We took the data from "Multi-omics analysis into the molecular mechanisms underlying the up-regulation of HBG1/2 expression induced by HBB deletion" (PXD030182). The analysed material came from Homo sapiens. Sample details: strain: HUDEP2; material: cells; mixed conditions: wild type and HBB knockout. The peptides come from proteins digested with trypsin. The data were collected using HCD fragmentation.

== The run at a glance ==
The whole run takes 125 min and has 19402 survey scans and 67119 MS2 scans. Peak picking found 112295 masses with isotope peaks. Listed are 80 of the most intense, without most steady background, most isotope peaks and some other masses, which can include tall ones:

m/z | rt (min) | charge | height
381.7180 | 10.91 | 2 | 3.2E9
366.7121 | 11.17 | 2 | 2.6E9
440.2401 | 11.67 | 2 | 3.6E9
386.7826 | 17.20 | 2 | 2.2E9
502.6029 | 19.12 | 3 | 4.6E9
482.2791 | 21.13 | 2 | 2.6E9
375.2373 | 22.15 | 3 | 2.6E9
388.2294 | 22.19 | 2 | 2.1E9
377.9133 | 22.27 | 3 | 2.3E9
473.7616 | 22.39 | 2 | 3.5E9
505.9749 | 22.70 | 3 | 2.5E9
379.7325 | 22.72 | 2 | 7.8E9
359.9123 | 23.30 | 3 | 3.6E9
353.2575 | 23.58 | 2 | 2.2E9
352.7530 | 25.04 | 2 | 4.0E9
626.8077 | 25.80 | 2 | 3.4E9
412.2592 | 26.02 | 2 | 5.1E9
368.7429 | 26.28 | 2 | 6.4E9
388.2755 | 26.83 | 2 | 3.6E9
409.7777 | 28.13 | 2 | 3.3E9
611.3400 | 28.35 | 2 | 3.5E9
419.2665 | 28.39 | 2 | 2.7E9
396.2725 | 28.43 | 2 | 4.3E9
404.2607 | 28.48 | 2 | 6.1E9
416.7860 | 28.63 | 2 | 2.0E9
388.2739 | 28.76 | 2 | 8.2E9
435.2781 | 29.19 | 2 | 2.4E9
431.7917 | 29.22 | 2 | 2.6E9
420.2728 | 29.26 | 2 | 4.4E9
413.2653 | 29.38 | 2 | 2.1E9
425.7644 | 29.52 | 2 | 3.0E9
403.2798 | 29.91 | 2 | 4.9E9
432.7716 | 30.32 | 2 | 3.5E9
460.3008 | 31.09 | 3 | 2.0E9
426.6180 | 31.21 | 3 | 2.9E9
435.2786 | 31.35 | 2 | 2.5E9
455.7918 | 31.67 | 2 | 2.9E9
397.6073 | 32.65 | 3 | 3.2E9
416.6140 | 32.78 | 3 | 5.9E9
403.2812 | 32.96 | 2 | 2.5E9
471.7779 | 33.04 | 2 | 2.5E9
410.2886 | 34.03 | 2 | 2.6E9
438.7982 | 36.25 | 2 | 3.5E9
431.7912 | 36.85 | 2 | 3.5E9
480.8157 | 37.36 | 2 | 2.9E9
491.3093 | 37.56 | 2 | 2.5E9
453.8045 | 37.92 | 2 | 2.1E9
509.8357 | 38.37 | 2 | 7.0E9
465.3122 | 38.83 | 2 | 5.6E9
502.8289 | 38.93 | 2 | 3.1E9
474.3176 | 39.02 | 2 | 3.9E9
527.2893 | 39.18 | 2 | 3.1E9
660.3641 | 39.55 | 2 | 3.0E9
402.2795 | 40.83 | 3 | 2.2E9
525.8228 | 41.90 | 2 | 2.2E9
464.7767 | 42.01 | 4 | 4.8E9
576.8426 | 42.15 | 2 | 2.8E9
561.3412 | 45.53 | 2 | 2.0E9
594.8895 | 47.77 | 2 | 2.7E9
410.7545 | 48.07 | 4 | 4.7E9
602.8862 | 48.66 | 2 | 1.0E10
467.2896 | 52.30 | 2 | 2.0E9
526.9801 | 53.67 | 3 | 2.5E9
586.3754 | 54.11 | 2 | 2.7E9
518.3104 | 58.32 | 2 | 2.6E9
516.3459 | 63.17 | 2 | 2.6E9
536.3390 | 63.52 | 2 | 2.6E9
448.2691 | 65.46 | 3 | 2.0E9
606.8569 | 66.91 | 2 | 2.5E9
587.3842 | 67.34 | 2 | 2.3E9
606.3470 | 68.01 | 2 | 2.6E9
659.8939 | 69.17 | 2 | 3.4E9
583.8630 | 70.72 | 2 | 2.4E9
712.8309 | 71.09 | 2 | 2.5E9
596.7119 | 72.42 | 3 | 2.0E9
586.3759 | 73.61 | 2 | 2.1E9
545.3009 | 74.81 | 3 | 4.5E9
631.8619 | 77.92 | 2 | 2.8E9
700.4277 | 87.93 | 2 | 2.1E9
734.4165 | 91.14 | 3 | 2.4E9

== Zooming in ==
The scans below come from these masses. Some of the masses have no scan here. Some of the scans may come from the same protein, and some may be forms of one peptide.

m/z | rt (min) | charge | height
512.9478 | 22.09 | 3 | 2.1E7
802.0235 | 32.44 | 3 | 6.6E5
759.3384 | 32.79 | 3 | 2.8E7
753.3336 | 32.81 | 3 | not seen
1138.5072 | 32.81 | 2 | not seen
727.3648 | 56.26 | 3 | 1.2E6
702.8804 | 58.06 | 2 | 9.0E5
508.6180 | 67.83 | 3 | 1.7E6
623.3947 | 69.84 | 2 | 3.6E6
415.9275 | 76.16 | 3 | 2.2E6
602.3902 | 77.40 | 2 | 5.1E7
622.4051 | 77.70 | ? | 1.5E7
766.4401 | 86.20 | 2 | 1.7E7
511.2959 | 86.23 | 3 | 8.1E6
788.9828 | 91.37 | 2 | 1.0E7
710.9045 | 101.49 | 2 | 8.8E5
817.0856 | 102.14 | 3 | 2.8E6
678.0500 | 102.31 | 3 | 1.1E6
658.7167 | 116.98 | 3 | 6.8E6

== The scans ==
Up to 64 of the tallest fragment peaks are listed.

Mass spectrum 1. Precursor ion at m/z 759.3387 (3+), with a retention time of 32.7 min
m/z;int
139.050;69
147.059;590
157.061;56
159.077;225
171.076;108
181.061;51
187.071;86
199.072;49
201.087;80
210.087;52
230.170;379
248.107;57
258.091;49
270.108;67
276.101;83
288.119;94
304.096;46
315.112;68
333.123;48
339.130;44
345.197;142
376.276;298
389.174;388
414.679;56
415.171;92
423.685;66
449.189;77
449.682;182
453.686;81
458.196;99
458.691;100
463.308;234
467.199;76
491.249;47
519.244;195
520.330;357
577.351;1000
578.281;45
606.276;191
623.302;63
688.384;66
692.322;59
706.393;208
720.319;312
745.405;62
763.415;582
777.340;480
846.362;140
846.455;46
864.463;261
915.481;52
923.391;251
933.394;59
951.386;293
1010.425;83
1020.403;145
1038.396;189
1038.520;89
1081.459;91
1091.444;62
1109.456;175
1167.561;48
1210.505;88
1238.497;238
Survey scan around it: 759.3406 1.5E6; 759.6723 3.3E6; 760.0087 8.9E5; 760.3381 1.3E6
Likeliest peptide: [+229.1629]-DC[+71.0371]SNGC[+71.0371]SAEC[+71.0371]TGEGGSK[+229.1629] - 90%
Fragment assignments: 376.276 y1 | 463.308 y2 | 520.330 y3 | 577.351 y4 | 706.393 y5 | 763.415 y6 | 864.463 y7 | 1167.561 y9 | 345.197 b1 | 519.244 b2 | 606.276 b3 | 720.319 b4 | 777.340 b5 | 951.386 b6 | 1109.456 b8 | 1238.497 b9 | 688.384 y5-H2O | 745.405 y6-H2O | 846.455 y7-H2O | 1020.403 b7-H2O | 1091.444 b8-H2O | 491.249 a2 | 578.281 a3 | 692.322 a4 | 923.391 a6 | 1081.459 a8 | 1210.505 a9 | 159.077 internal-SA | 187.071 internal-GE | 201.087 internal-AE | 248.107 internal-C[+71.0371]T-CO | 258.091 internal-C[+71.0371]T-H2O | 270.108 internal-SAE-H2O | 276.101 internal-C[+71.0371]T | 288.119 internal-SAE | 304.096 internal-EC[+71.0371] | 315.112 internal-C[+71.0371]SA-H2O | 333.123 internal-C[+71.0371]SA | 230.170 tag ion

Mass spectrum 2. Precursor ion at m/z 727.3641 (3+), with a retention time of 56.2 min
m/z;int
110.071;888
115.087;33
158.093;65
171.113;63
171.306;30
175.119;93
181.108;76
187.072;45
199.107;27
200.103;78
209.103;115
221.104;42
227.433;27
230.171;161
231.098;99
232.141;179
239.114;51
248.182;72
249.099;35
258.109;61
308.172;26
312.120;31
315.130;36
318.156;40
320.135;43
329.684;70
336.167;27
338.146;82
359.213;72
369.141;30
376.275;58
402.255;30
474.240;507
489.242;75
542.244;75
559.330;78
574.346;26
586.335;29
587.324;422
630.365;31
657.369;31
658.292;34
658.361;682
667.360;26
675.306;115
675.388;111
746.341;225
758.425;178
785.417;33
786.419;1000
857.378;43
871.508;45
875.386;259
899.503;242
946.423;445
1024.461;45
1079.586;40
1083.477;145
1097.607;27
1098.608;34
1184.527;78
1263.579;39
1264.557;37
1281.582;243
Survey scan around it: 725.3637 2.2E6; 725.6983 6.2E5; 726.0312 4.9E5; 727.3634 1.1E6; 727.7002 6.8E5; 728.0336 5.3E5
Likeliest peptide: [TMT6plex]-EDIAQIPTHAEAGEQEGR - 99%
Fragment assignments: 175.119 y1 | 232.141 y2 | 489.242 y4 | 675.306 y6 | 746.341 y7 | 875.386 y8 | 946.423 y9 | 1083.477 y10 | 542.244 y10^2+ | 1184.527 y11 | 1281.582 y12 | 359.213 b1 | 474.240 b2 | 587.324 b3 | 658.361 b4 | 786.419 b5 | 899.503 b6 | 1097.607 b8 | 158.093 y1-NH3 | 857.378 y8-H2O | 1263.579 y12-H2O | 1264.557 y12-NH3 | 1079.586 b8-H2O | 559.330 a3 | 630.365 a4 | 758.425 a5 | 871.508 a6 | 171.113 internal-PT-CO | 181.108 internal-HA-CO | 187.072 internal-GE | 199.107 internal-PT | 200.103 internal-AQ | 209.103 internal-HA | 221.104 internal-TH-H2O | 239.114 internal-TH | 258.109 internal-EQ | 315.130 internal-GEQ | 318.156 internal-PTH-H2O | 320.135 internal-HAE-H2O | 336.167 internal-PTH | 338.146 internal-HAE | 110.071 immonium H | 230.171 tag ion | 1098.608 b8 M+1

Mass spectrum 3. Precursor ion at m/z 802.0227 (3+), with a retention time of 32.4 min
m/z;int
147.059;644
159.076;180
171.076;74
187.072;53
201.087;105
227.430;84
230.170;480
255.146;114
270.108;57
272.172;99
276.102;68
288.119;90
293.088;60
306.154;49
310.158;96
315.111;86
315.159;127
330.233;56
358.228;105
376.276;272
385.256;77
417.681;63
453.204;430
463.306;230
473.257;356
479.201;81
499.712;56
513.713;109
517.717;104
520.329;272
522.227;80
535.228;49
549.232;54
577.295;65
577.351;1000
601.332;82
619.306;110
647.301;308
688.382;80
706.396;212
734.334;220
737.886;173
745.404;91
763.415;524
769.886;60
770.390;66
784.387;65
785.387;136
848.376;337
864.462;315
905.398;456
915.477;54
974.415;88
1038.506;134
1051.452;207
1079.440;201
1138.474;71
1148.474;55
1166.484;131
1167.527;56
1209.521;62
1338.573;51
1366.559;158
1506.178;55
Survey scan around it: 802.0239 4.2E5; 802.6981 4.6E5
Compared with scan 1, the neutral mass is about 128.05 Da heavier. Shared peaks include that scan's y1, y2, y3, y4, y5, y6 and y7. Shifted by that mass: that scan's b1 to 473.257 (b2 here), b2 to 647.301 (b3 here), b3 to 734.334 (b4 here), b4 to 848.376 (b5 here), b5 to 905.398 (b6 here).
Likeliest peptide: [+229.1629]-QDC[+71.0371]SNGC[+71.0371]SAEC[+71.0371]TGEGGSK[+229.1629] - 90%
Fragment assignments: 376.276 y1 | 463.306 y2 | 520.329 y3 | 577.351 y4 | 706.396 y5 | 763.415 y6 | 864.462 y7 | 1038.506 y8 | 358.228 b1 | 473.257 b2 | 647.301 b3 | 734.334 b4 | 848.376 b5 | 905.398 b6 | 1079.440 b7 | 1166.484 b8 | 1366.559 b10 | 688.382 y5-H2O | 745.404 y6-H2O | 1148.474 b8-H2O | 330.233 a1 | 619.306 a3 | 1051.452 a7 | 1138.474 a8 | 159.076 internal-SA | 187.072 internal-GE | 201.087 internal-AE | 270.108 internal-SAE-H2O | 276.102 internal-C[+71.0371]T | 288.119 internal-SAE | 230.170 tag ion

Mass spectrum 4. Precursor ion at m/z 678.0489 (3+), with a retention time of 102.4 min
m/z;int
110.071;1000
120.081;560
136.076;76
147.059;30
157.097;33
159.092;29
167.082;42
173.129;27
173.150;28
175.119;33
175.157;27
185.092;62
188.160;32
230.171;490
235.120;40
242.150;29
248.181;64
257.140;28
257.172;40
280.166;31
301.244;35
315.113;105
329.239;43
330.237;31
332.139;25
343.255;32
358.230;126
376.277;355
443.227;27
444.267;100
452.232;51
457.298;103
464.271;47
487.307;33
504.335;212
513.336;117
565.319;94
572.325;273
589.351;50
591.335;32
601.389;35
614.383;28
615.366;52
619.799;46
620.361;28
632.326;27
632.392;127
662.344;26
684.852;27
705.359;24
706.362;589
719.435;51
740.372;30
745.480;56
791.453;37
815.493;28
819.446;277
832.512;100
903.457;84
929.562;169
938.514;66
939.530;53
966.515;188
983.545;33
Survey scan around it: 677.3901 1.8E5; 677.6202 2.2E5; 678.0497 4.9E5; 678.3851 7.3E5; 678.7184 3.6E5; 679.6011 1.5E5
Likeliest peptide: [TMT6plex]-VDFDIFHPSLQQK[TMT6plex] - 99%
Fragment assignments: 376.277 y1 | 504.335 y2 | 632.392 y3 | 745.480 y4 | 832.512 y5 | 929.562 y6 | 329.239 b1 | 444.267 b2 | 591.335 b3 | 706.362 b4 | 819.446 b5 | 966.515 b6 | 487.307 y2-NH3 | 614.383 y3-H2O | 615.366 y3-NH3 | 301.244 a1 | 791.453 a5 | 938.514 a6 | 157.097 internal-PS-CO | 167.082 internal-PS-H2O | 185.092 internal-PS | 235.120 internal-HP | 242.150 internal-LQ | 110.071 immonium H | 120.081 immonium F | 230.171 tag ion

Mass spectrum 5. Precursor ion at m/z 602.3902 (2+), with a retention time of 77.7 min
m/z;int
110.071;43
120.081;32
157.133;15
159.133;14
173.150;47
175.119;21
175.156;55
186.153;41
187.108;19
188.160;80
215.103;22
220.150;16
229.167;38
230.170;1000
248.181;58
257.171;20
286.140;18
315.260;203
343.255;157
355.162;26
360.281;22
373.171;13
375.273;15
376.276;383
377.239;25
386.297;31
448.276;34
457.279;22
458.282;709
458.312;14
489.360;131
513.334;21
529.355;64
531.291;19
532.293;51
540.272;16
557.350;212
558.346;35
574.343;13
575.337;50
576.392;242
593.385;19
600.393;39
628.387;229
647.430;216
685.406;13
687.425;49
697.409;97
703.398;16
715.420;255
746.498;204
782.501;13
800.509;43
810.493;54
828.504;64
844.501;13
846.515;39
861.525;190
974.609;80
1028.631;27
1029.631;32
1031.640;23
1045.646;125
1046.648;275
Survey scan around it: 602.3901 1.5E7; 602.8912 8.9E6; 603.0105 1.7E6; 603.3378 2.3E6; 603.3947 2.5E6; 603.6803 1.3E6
Likeliest peptide: [TMT6plex]-IDVASIK[TMT6plex] - 99%
Fragment assignments: 376.276 y1 | 489.360 y2 | 576.392 y3 | 647.430 y4 | 746.498 y5 | 861.525 y6 | 343.255 b1 | 458.282 b2 | 557.350 b3 | 628.387 b4 | 715.420 b5 | 828.504 b6 | 844.501 y6-NH3 | 697.409 b5-H2O | 810.493 b6-H2O | 315.260 a1 | 529.355 a3 | 600.393 a4 | 687.425 a5 | 800.509 a6 | 593.385 parent-H2O^2+ | 187.108 internal-DV-CO | 215.103 internal-DV | 286.140 internal-DVA | 373.171 internal-DVAS | 230.170 tag ion

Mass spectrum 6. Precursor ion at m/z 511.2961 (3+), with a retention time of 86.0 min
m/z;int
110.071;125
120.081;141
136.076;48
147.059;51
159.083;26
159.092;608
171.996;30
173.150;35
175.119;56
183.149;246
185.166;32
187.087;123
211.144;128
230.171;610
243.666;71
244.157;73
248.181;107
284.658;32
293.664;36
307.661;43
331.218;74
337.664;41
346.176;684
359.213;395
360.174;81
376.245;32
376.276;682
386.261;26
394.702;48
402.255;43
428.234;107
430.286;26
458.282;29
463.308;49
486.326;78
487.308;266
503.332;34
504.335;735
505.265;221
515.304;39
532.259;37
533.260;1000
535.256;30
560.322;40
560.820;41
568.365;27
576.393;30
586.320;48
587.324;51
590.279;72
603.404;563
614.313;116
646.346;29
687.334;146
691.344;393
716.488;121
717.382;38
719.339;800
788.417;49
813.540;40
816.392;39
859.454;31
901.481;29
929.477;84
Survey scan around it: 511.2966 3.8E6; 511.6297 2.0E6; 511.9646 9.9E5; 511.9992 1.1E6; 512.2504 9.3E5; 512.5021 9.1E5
Likeliest peptide: [+229.1629]-EC[+71.0371]WPLVQK[+229.1629] - 90%
Fragment assignments: 376.276 y1 | 504.335 y2 | 603.404 y3 | 716.488 y4 | 813.540 y5 | 359.213 b1 | 533.260 b2 | 719.339 b3 | 816.392 b4 | 929.477 b5 | 486.326 y2-H2O | 487.308 y2-NH3 | 244.157 y2-NH3^2+ | 331.218 a1 | 505.265 a2 | 691.344 a3 | 901.481 a5 | 183.149 internal-PL-CO | 211.144 internal-PL | 159.092 immonium W | 230.171 tag ion

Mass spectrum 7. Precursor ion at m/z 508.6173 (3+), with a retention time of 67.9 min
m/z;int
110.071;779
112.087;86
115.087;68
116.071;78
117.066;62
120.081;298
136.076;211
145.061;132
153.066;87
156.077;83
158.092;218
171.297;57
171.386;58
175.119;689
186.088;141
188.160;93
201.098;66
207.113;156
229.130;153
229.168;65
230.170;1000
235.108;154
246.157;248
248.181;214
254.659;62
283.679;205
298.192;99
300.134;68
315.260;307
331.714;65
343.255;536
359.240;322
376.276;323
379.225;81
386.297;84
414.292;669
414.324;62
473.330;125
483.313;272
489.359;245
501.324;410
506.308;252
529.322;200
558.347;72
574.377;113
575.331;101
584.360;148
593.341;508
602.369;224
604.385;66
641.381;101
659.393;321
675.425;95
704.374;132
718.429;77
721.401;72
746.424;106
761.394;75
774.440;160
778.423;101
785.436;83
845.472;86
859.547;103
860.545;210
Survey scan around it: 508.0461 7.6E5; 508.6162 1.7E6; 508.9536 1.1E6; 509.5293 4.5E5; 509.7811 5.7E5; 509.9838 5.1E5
Likeliest peptide: [TMT6plex]-LASTGSGQSFLAR - 99%
Fragment assignments: 175.119 y1 | 246.157 y2 | 359.240 y3 | 506.308 y4 | 593.341 y5 | 721.401 y6 | 778.423 y7 | 343.255 b1 | 414.292 b2 | 501.324 b3 | 602.369 b4 | 659.393 b5 | 746.424 b6 | 158.092 y1-NH3 | 229.130 y2-NH3 | 575.331 y5-H2O | 704.374 y6-NH3 | 761.394 y7-NH3 | 483.313 b3-H2O | 584.360 b4-H2O | 641.381 b5-H2O | 785.436 b7-H2O | 315.260 a1 | 386.297 a2 | 473.330 a3 | 574.377 a4 | 718.429 a6 | 117.066 internal-GS-CO | 145.061 internal-GS | 186.088 internal-GQ | 207.113 internal-SF-CO | 235.108 internal-SF | 112.087 immonium R-NH3 | 120.081 immonium F | 230.170 tag ion

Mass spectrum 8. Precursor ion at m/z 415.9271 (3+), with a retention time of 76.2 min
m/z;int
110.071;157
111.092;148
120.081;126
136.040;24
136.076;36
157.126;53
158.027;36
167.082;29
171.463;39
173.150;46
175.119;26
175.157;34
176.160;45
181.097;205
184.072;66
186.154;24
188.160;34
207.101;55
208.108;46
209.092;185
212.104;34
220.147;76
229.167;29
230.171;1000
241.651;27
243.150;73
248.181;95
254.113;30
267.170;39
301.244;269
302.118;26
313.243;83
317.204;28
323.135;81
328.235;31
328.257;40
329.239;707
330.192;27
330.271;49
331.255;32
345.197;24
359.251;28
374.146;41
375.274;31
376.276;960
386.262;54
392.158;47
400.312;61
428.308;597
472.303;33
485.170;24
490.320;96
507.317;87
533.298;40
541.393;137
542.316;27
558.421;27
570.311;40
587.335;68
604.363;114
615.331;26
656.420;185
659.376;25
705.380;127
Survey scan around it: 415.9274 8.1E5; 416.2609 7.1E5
Likeliest peptide: [TMT6plex]-VVLDT[Dehydrated]MK[TMT6plex] - 90%
Fragment assignments: 376.276 y1 | 507.317 y2 | 705.380 y4 | 329.239 b1 | 428.308 b2 | 541.393 b3 | 656.420 b4 | 359.251 y1-NH3 | 301.244 a1 | 400.312 a2 | 230.171 tag ion

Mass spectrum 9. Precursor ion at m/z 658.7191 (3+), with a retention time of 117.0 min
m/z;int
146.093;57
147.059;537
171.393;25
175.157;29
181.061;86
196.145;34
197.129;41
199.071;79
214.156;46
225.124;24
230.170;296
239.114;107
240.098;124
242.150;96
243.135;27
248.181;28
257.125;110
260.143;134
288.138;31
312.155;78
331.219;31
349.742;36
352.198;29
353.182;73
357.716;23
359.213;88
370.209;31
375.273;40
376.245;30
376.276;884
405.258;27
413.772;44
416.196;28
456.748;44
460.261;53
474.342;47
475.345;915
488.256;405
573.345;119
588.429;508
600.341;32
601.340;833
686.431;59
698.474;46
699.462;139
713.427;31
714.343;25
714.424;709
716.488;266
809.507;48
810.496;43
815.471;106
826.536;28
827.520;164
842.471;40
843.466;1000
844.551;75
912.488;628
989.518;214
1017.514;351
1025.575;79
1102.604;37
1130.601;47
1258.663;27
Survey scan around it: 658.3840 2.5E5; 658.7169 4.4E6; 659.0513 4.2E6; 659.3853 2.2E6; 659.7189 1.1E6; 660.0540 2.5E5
Likeliest peptide: [+229.1629]-EELLEC[+71.0371]IQQLVK[+229.1629] - 90%
Fragment assignments: 376.276 y1 | 475.345 y2 | 588.429 y3 | 716.488 y4 | 844.551 y5 | 359.213 b1 | 488.256 b2 | 601.340 b3 | 714.424 b4 | 843.466 b5 | 1017.514 b6 | 1130.601 b7 | 1258.663 b8 | 698.474 y4-H2O | 699.462 y4-NH3 | 827.520 y5-NH3 | 331.219 a1 | 460.261 a2 | 573.345 a3 | 686.431 a4 | 815.471 a5 | 989.518 a6 | 1102.604 a7 | 214.156 internal-IQ-CO | 225.124 internal-EL-H2O | 242.150 internal-IQ | 243.135 internal-EL | 257.125 internal-QQ | 260.143 internal-C[+71.0371]I-CO | 288.138 internal-C[+71.0371]I | 370.209 internal-IQQ | 416.196 internal-C[+71.0371]IQ | 230.170 tag ion

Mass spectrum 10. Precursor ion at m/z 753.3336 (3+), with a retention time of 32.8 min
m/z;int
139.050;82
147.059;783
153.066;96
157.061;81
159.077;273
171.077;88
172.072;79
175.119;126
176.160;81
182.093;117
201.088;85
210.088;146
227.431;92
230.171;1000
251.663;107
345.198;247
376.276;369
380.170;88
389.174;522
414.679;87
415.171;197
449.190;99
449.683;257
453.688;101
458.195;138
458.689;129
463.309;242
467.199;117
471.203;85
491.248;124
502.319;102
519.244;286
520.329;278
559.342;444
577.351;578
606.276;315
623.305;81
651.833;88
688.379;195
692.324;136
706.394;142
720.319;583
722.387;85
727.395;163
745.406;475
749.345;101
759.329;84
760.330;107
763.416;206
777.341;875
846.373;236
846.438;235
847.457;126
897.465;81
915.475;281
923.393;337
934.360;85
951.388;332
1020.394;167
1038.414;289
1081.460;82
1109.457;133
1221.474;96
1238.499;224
Likeliest peptide: unidentified

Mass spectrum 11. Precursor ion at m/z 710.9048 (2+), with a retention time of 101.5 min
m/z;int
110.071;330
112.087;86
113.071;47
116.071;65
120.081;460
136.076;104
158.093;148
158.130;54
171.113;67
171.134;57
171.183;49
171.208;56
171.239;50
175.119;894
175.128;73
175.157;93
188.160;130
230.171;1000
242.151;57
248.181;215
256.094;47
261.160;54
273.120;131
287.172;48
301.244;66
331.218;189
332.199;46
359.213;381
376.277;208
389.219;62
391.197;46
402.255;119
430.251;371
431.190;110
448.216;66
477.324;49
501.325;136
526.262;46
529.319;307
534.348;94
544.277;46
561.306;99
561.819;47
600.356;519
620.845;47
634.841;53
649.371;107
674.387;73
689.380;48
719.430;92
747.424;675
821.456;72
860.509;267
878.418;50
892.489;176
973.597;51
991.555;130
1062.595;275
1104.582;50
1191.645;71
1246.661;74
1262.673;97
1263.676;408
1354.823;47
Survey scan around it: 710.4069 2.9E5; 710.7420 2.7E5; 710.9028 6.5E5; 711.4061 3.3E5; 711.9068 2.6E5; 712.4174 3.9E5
Likeliest peptide: [TMT6plex]-EAVAFLLGTDR - 99%
Fragment assignments: 175.119 y1 | 391.197 y3 | 448.216 y4 | 561.306 y5 | 674.387 y6 | 821.456 y7 | 892.489 y8 | 991.555 y9 | 1062.595 y10 | 359.213 b1 | 430.251 b2 | 529.319 b3 | 600.356 b4 | 747.424 b5 | 860.509 b6 | 973.597 b7 | 158.093 y1-NH3 | 273.120 y2-NH3 | 431.190 y4-NH3 | 544.277 y5-NH3 | 331.218 a1 | 402.255 a2 | 501.325 a3 | 719.430 a5 | 171.113 internal-AV | 242.151 internal-AVA | 261.160 internal-FL | 332.199 internal-AFL | 389.219 internal-AVAF | 112.087 immonium R-NH3 | 120.081 immonium F | 230.171 tag ion

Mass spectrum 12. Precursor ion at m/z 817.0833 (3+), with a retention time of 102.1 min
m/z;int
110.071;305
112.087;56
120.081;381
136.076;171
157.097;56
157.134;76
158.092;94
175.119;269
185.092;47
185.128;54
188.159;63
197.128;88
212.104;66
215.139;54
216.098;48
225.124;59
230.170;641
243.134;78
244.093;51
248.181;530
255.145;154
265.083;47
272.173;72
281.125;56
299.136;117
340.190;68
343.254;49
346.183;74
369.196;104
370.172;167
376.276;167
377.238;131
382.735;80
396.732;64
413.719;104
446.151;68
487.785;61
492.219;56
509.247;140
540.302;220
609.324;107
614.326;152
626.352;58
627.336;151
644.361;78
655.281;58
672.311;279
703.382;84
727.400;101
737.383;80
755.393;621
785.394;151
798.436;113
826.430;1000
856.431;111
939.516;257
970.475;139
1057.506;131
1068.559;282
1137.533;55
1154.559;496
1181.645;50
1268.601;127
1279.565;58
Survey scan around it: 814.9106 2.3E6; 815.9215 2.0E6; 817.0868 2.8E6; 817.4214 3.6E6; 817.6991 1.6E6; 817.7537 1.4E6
Likeliest peptide: [TMT6plex]-FYSQAIELNPSNAIYYGNR - 99%
Fragment assignments: 175.119 y1 | 346.183 y3 | 509.247 y4 | 672.311 y5 | 785.394 y6 | 856.431 y7 | 970.475 y8 | 1057.506 y9 | 1154.559 y10 | 1268.601 y11 | 377.238 b1 | 540.302 b2 | 627.336 b3 | 755.393 b4 | 826.430 b5 | 939.516 b6 | 1068.559 b7 | 1181.645 b8 | 158.092 y1-NH3 | 492.219 y4-NH3 | 655.281 y5-NH3 | 1137.533 y10-NH3 | 609.324 b3-H2O | 737.383 b4-H2O | 727.400 a4 | 798.436 a5 | 157.097 internal-PS-CO | 157.134 internal-AI-CO | 185.092 internal-PS | 185.128 internal-AI | 212.104 internal-NP | 215.139 internal-IE-CO | 216.098 internal-SQ | 225.124 internal-IE-H2O | 243.134 internal-IE | 281.125 internal-NPS-H2O | 299.136 internal-NPS | 370.172 internal-PSNA | 112.087 immonium R-NH3 | 120.081 immonium F | 136.076 immonium Y | 230.170 tag ion

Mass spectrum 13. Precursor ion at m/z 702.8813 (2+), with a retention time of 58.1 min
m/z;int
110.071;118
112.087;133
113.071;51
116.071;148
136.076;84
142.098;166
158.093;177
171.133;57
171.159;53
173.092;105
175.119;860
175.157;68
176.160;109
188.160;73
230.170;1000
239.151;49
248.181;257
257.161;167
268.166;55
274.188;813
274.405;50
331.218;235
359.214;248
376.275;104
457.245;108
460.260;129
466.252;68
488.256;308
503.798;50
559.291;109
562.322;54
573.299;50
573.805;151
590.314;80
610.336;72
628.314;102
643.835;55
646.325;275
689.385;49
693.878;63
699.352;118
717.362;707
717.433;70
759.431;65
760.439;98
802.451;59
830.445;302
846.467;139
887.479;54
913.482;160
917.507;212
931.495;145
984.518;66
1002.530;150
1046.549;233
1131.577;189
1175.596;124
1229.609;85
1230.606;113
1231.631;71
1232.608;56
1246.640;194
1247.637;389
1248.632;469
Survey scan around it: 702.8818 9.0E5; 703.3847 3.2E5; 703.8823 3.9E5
Likeliest peptide: [TMT6plex]-EEASALTAEVR - 99%
Fragment assignments: 175.119 y1 | 274.188 y2 | 759.431 y7 | 846.467 y8 | 917.507 y9 | 1046.549 y10 | 359.214 b1 | 488.256 b2 | 559.291 b3 | 646.325 b4 | 717.362 b5 | 830.445 b6 | 931.495 b7 | 1002.530 b8 | 1131.577 b9 | 158.093 y1-NH3 | 257.161 y2-NH3 | 457.245 y4-NH3 | 628.314 b4-H2O | 699.352 b5-H2O | 913.482 b7-H2O | 984.518 b8-H2O | 331.218 a1 | 460.260 a2 | 802.451 a6 | 693.878 parent-H2O^2+ | 173.092 internal-TA | 112.087 immonium R-NH3 | 230.170 tag ion

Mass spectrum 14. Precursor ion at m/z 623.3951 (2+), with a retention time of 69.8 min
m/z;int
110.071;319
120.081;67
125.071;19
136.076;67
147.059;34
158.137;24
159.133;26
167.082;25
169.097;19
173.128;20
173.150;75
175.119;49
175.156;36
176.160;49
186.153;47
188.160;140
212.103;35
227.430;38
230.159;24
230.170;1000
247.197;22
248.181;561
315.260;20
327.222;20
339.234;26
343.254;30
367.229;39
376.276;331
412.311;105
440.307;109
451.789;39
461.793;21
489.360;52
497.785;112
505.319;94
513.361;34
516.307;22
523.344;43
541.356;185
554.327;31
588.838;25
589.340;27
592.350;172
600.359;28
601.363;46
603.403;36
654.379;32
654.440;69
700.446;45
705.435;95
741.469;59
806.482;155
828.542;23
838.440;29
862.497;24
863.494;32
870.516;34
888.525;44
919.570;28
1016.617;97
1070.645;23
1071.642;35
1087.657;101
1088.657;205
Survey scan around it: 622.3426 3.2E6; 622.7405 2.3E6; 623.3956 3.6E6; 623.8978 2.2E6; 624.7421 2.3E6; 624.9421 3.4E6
Likeliest peptide: [TMT6plex]-PLTLSEK[TMT6plex] - 85%
Fragment assignments: 376.276 y1 | 505.319 y2 | 592.350 y3 | 705.435 y4 | 806.482 y5 | 919.570 y6 | 327.222 b1 | 440.307 b2 | 541.356 b3 | 654.440 b4 | 741.469 b5 | 870.516 b6 | 523.344 b3-H2O | 412.311 a2 | 513.361 a3 | 230.170 tag ion

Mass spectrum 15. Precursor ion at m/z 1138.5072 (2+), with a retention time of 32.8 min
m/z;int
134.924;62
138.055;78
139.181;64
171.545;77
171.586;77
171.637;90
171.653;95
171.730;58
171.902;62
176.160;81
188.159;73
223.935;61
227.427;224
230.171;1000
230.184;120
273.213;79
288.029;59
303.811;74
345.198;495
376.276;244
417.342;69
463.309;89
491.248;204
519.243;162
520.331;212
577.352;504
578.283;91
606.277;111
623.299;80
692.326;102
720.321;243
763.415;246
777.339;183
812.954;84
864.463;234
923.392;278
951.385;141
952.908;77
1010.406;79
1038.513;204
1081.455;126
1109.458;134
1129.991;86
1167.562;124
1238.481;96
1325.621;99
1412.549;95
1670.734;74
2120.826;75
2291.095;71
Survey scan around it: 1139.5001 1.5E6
Same neutral mass as scan 1, in a different charge state and at about the same time. Recurring here: scan 1's b8, y1, y2, y3, y4, y6, y7 and y9.
Likeliest peptide: [+229.1629]-DC[+71.0371]SNGC[+71.0371]SAEC[+71.0371]TGEGGSK[+229.1629] - 90%
Fragment assignments: 376.276 y1 | 463.309 y2 | 520.331 y3 | 577.352 y4 | 763.415 y6 | 864.463 y7 | 1038.513 y8 | 1167.562 y9 | 1325.621 y11 | 1670.734 y14 | 345.198 b1 | 519.243 b2 | 606.277 b3 | 720.321 b4 | 777.339 b5 | 951.385 b6 | 1109.458 b8 | 1412.549 b10 | 491.248 a2 | 578.283 a3 | 692.326 a4 | 923.392 a6 | 1081.455 a8 | 1129.991 parent-NH3^2+ | 230.171 tag ion

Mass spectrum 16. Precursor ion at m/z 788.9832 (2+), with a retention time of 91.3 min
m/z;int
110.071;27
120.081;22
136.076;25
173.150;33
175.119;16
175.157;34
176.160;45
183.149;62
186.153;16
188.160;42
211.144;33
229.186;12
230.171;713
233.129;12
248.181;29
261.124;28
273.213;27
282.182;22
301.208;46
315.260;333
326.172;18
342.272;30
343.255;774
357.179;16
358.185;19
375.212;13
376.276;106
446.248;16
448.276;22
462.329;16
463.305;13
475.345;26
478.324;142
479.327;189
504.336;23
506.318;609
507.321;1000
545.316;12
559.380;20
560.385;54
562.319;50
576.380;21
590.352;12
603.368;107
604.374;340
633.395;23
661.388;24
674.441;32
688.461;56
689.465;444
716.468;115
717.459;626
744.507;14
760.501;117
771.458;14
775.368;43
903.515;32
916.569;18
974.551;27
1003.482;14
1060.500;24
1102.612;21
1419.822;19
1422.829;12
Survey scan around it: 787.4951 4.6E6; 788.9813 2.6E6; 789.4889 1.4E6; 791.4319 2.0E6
Likeliest peptide: [TMT6plex]-AFNVELAQVK[TMT6plex] - 90%
Fragment assignments: 376.276 y1 | 475.345 y2 | 674.441 y4 | 916.569 y6 | 301.208 b1 | 448.276 b2 | 562.319 b3 | 661.388 b4 | 903.515 b6 | 974.551 b7 | 1102.612 b8 | 273.213 a1 | 633.395 a4 | 120.081 immonium F | 230.171 tag ion
Probably co-isolated: [TMT6plex]-SLDDDLDGVPLDATEDSK[TMT6plex], charge 3, m/z 788.40; its peaks: 463.305 y2 | 545.316 b3 | 775.368 b5 | 1003.482 b7 | 1060.500 b8

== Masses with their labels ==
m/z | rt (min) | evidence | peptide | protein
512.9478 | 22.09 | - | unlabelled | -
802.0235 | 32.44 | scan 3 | [+229.1629]-QDC[+71.0371]SNGC[+71.0371]SAEC[+71.0371]TGEGGSK[+229.1629] | BCAT1
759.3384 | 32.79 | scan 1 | [+229.1629]-DC[+71.0371]SNGC[+71.0371]SAEC[+71.0371]TGEGGSK[+229.1629] | BCAT1 (or a close relative)
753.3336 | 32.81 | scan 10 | unlabelled | -
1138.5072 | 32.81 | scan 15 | [+229.1629]-DC[+71.0371]SNGC[+71.0371]SAEC[+71.0371]TGEGGSK[+229.1629] | BCAT1 (or a close relative)
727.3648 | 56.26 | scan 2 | [TMT6plex]-EDIAQIPTHAEAGEQEGR | ZKSCAN4
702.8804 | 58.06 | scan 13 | [TMT6plex]-EEASALTAEVR | ZKSCAN4
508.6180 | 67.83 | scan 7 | [TMT6plex]-LASTGSGQSFLAR | HOOK3
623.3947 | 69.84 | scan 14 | [TMT6plex]-PLTLSEK[TMT6plex] | -
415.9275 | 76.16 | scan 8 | [TMT6plex]-VVLDT[Dehydrated]MK[TMT6plex] | KRR1
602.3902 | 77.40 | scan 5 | [TMT6plex]-IDVASIK[TMT6plex] | KRR1
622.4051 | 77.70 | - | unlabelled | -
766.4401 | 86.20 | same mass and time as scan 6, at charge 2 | [+229.1629]-EC[+71.0371]WPLVQK[+229.1629] | KRR1
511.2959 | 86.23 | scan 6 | [+229.1629]-EC[+71.0371]WPLVQK[+229.1629] | KRR1
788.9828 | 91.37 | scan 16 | [TMT6plex]-AFNVELAQVK[TMT6plex] | NDUFAF6
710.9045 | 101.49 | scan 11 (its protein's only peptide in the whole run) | [TMT6plex]-EAVAFLLGTDR | FHIP2B (rests on one peptide)
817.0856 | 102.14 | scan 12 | [TMT6plex]-FYSQAIELNPSNAIYYGNR | PPP5C
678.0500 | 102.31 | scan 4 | [TMT6plex]-VDFDIFHPSLQQK[TMT6plex] | NDUFAF6
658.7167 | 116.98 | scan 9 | [+229.1629]-EELLEC[+71.0371]IQQLVK[+229.1629] | BCAT1 (or a close relative)

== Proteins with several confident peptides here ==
- Scans 1, 3, 9 and 15: 3 peptides of Isoform 5 of Branched-chain-amino-acid aminotransferase, cytosolic (BCAT1, P54687-5). These scans cover residues 14-31 and 147-158 of its 398 residues. 2 of the peptides could also come from a close relative.
- Scans 2 and 13: 2 peptides of Zinc finger protein with KRAB and SCAN domains 4 (ZKSCAN4, Q969J2). These scans cover residues 30-40 and 289-306 of its 545 residues.
- Scans 4 and 16: 2 peptides of NADH dehydrogenase (ubiquinone) complex I, assembly factor 6 (NDUFAF6, Q330K2). These scans cover residues 92-101 and 304-316 of its 333 residues.
- Scans 5, 6 and 8: 3 peptides of KRR1 small subunit processome component homolog (KRR1, Q13601). These scans cover residues 74-81, 205-211 and 341-347 of its 381 residues.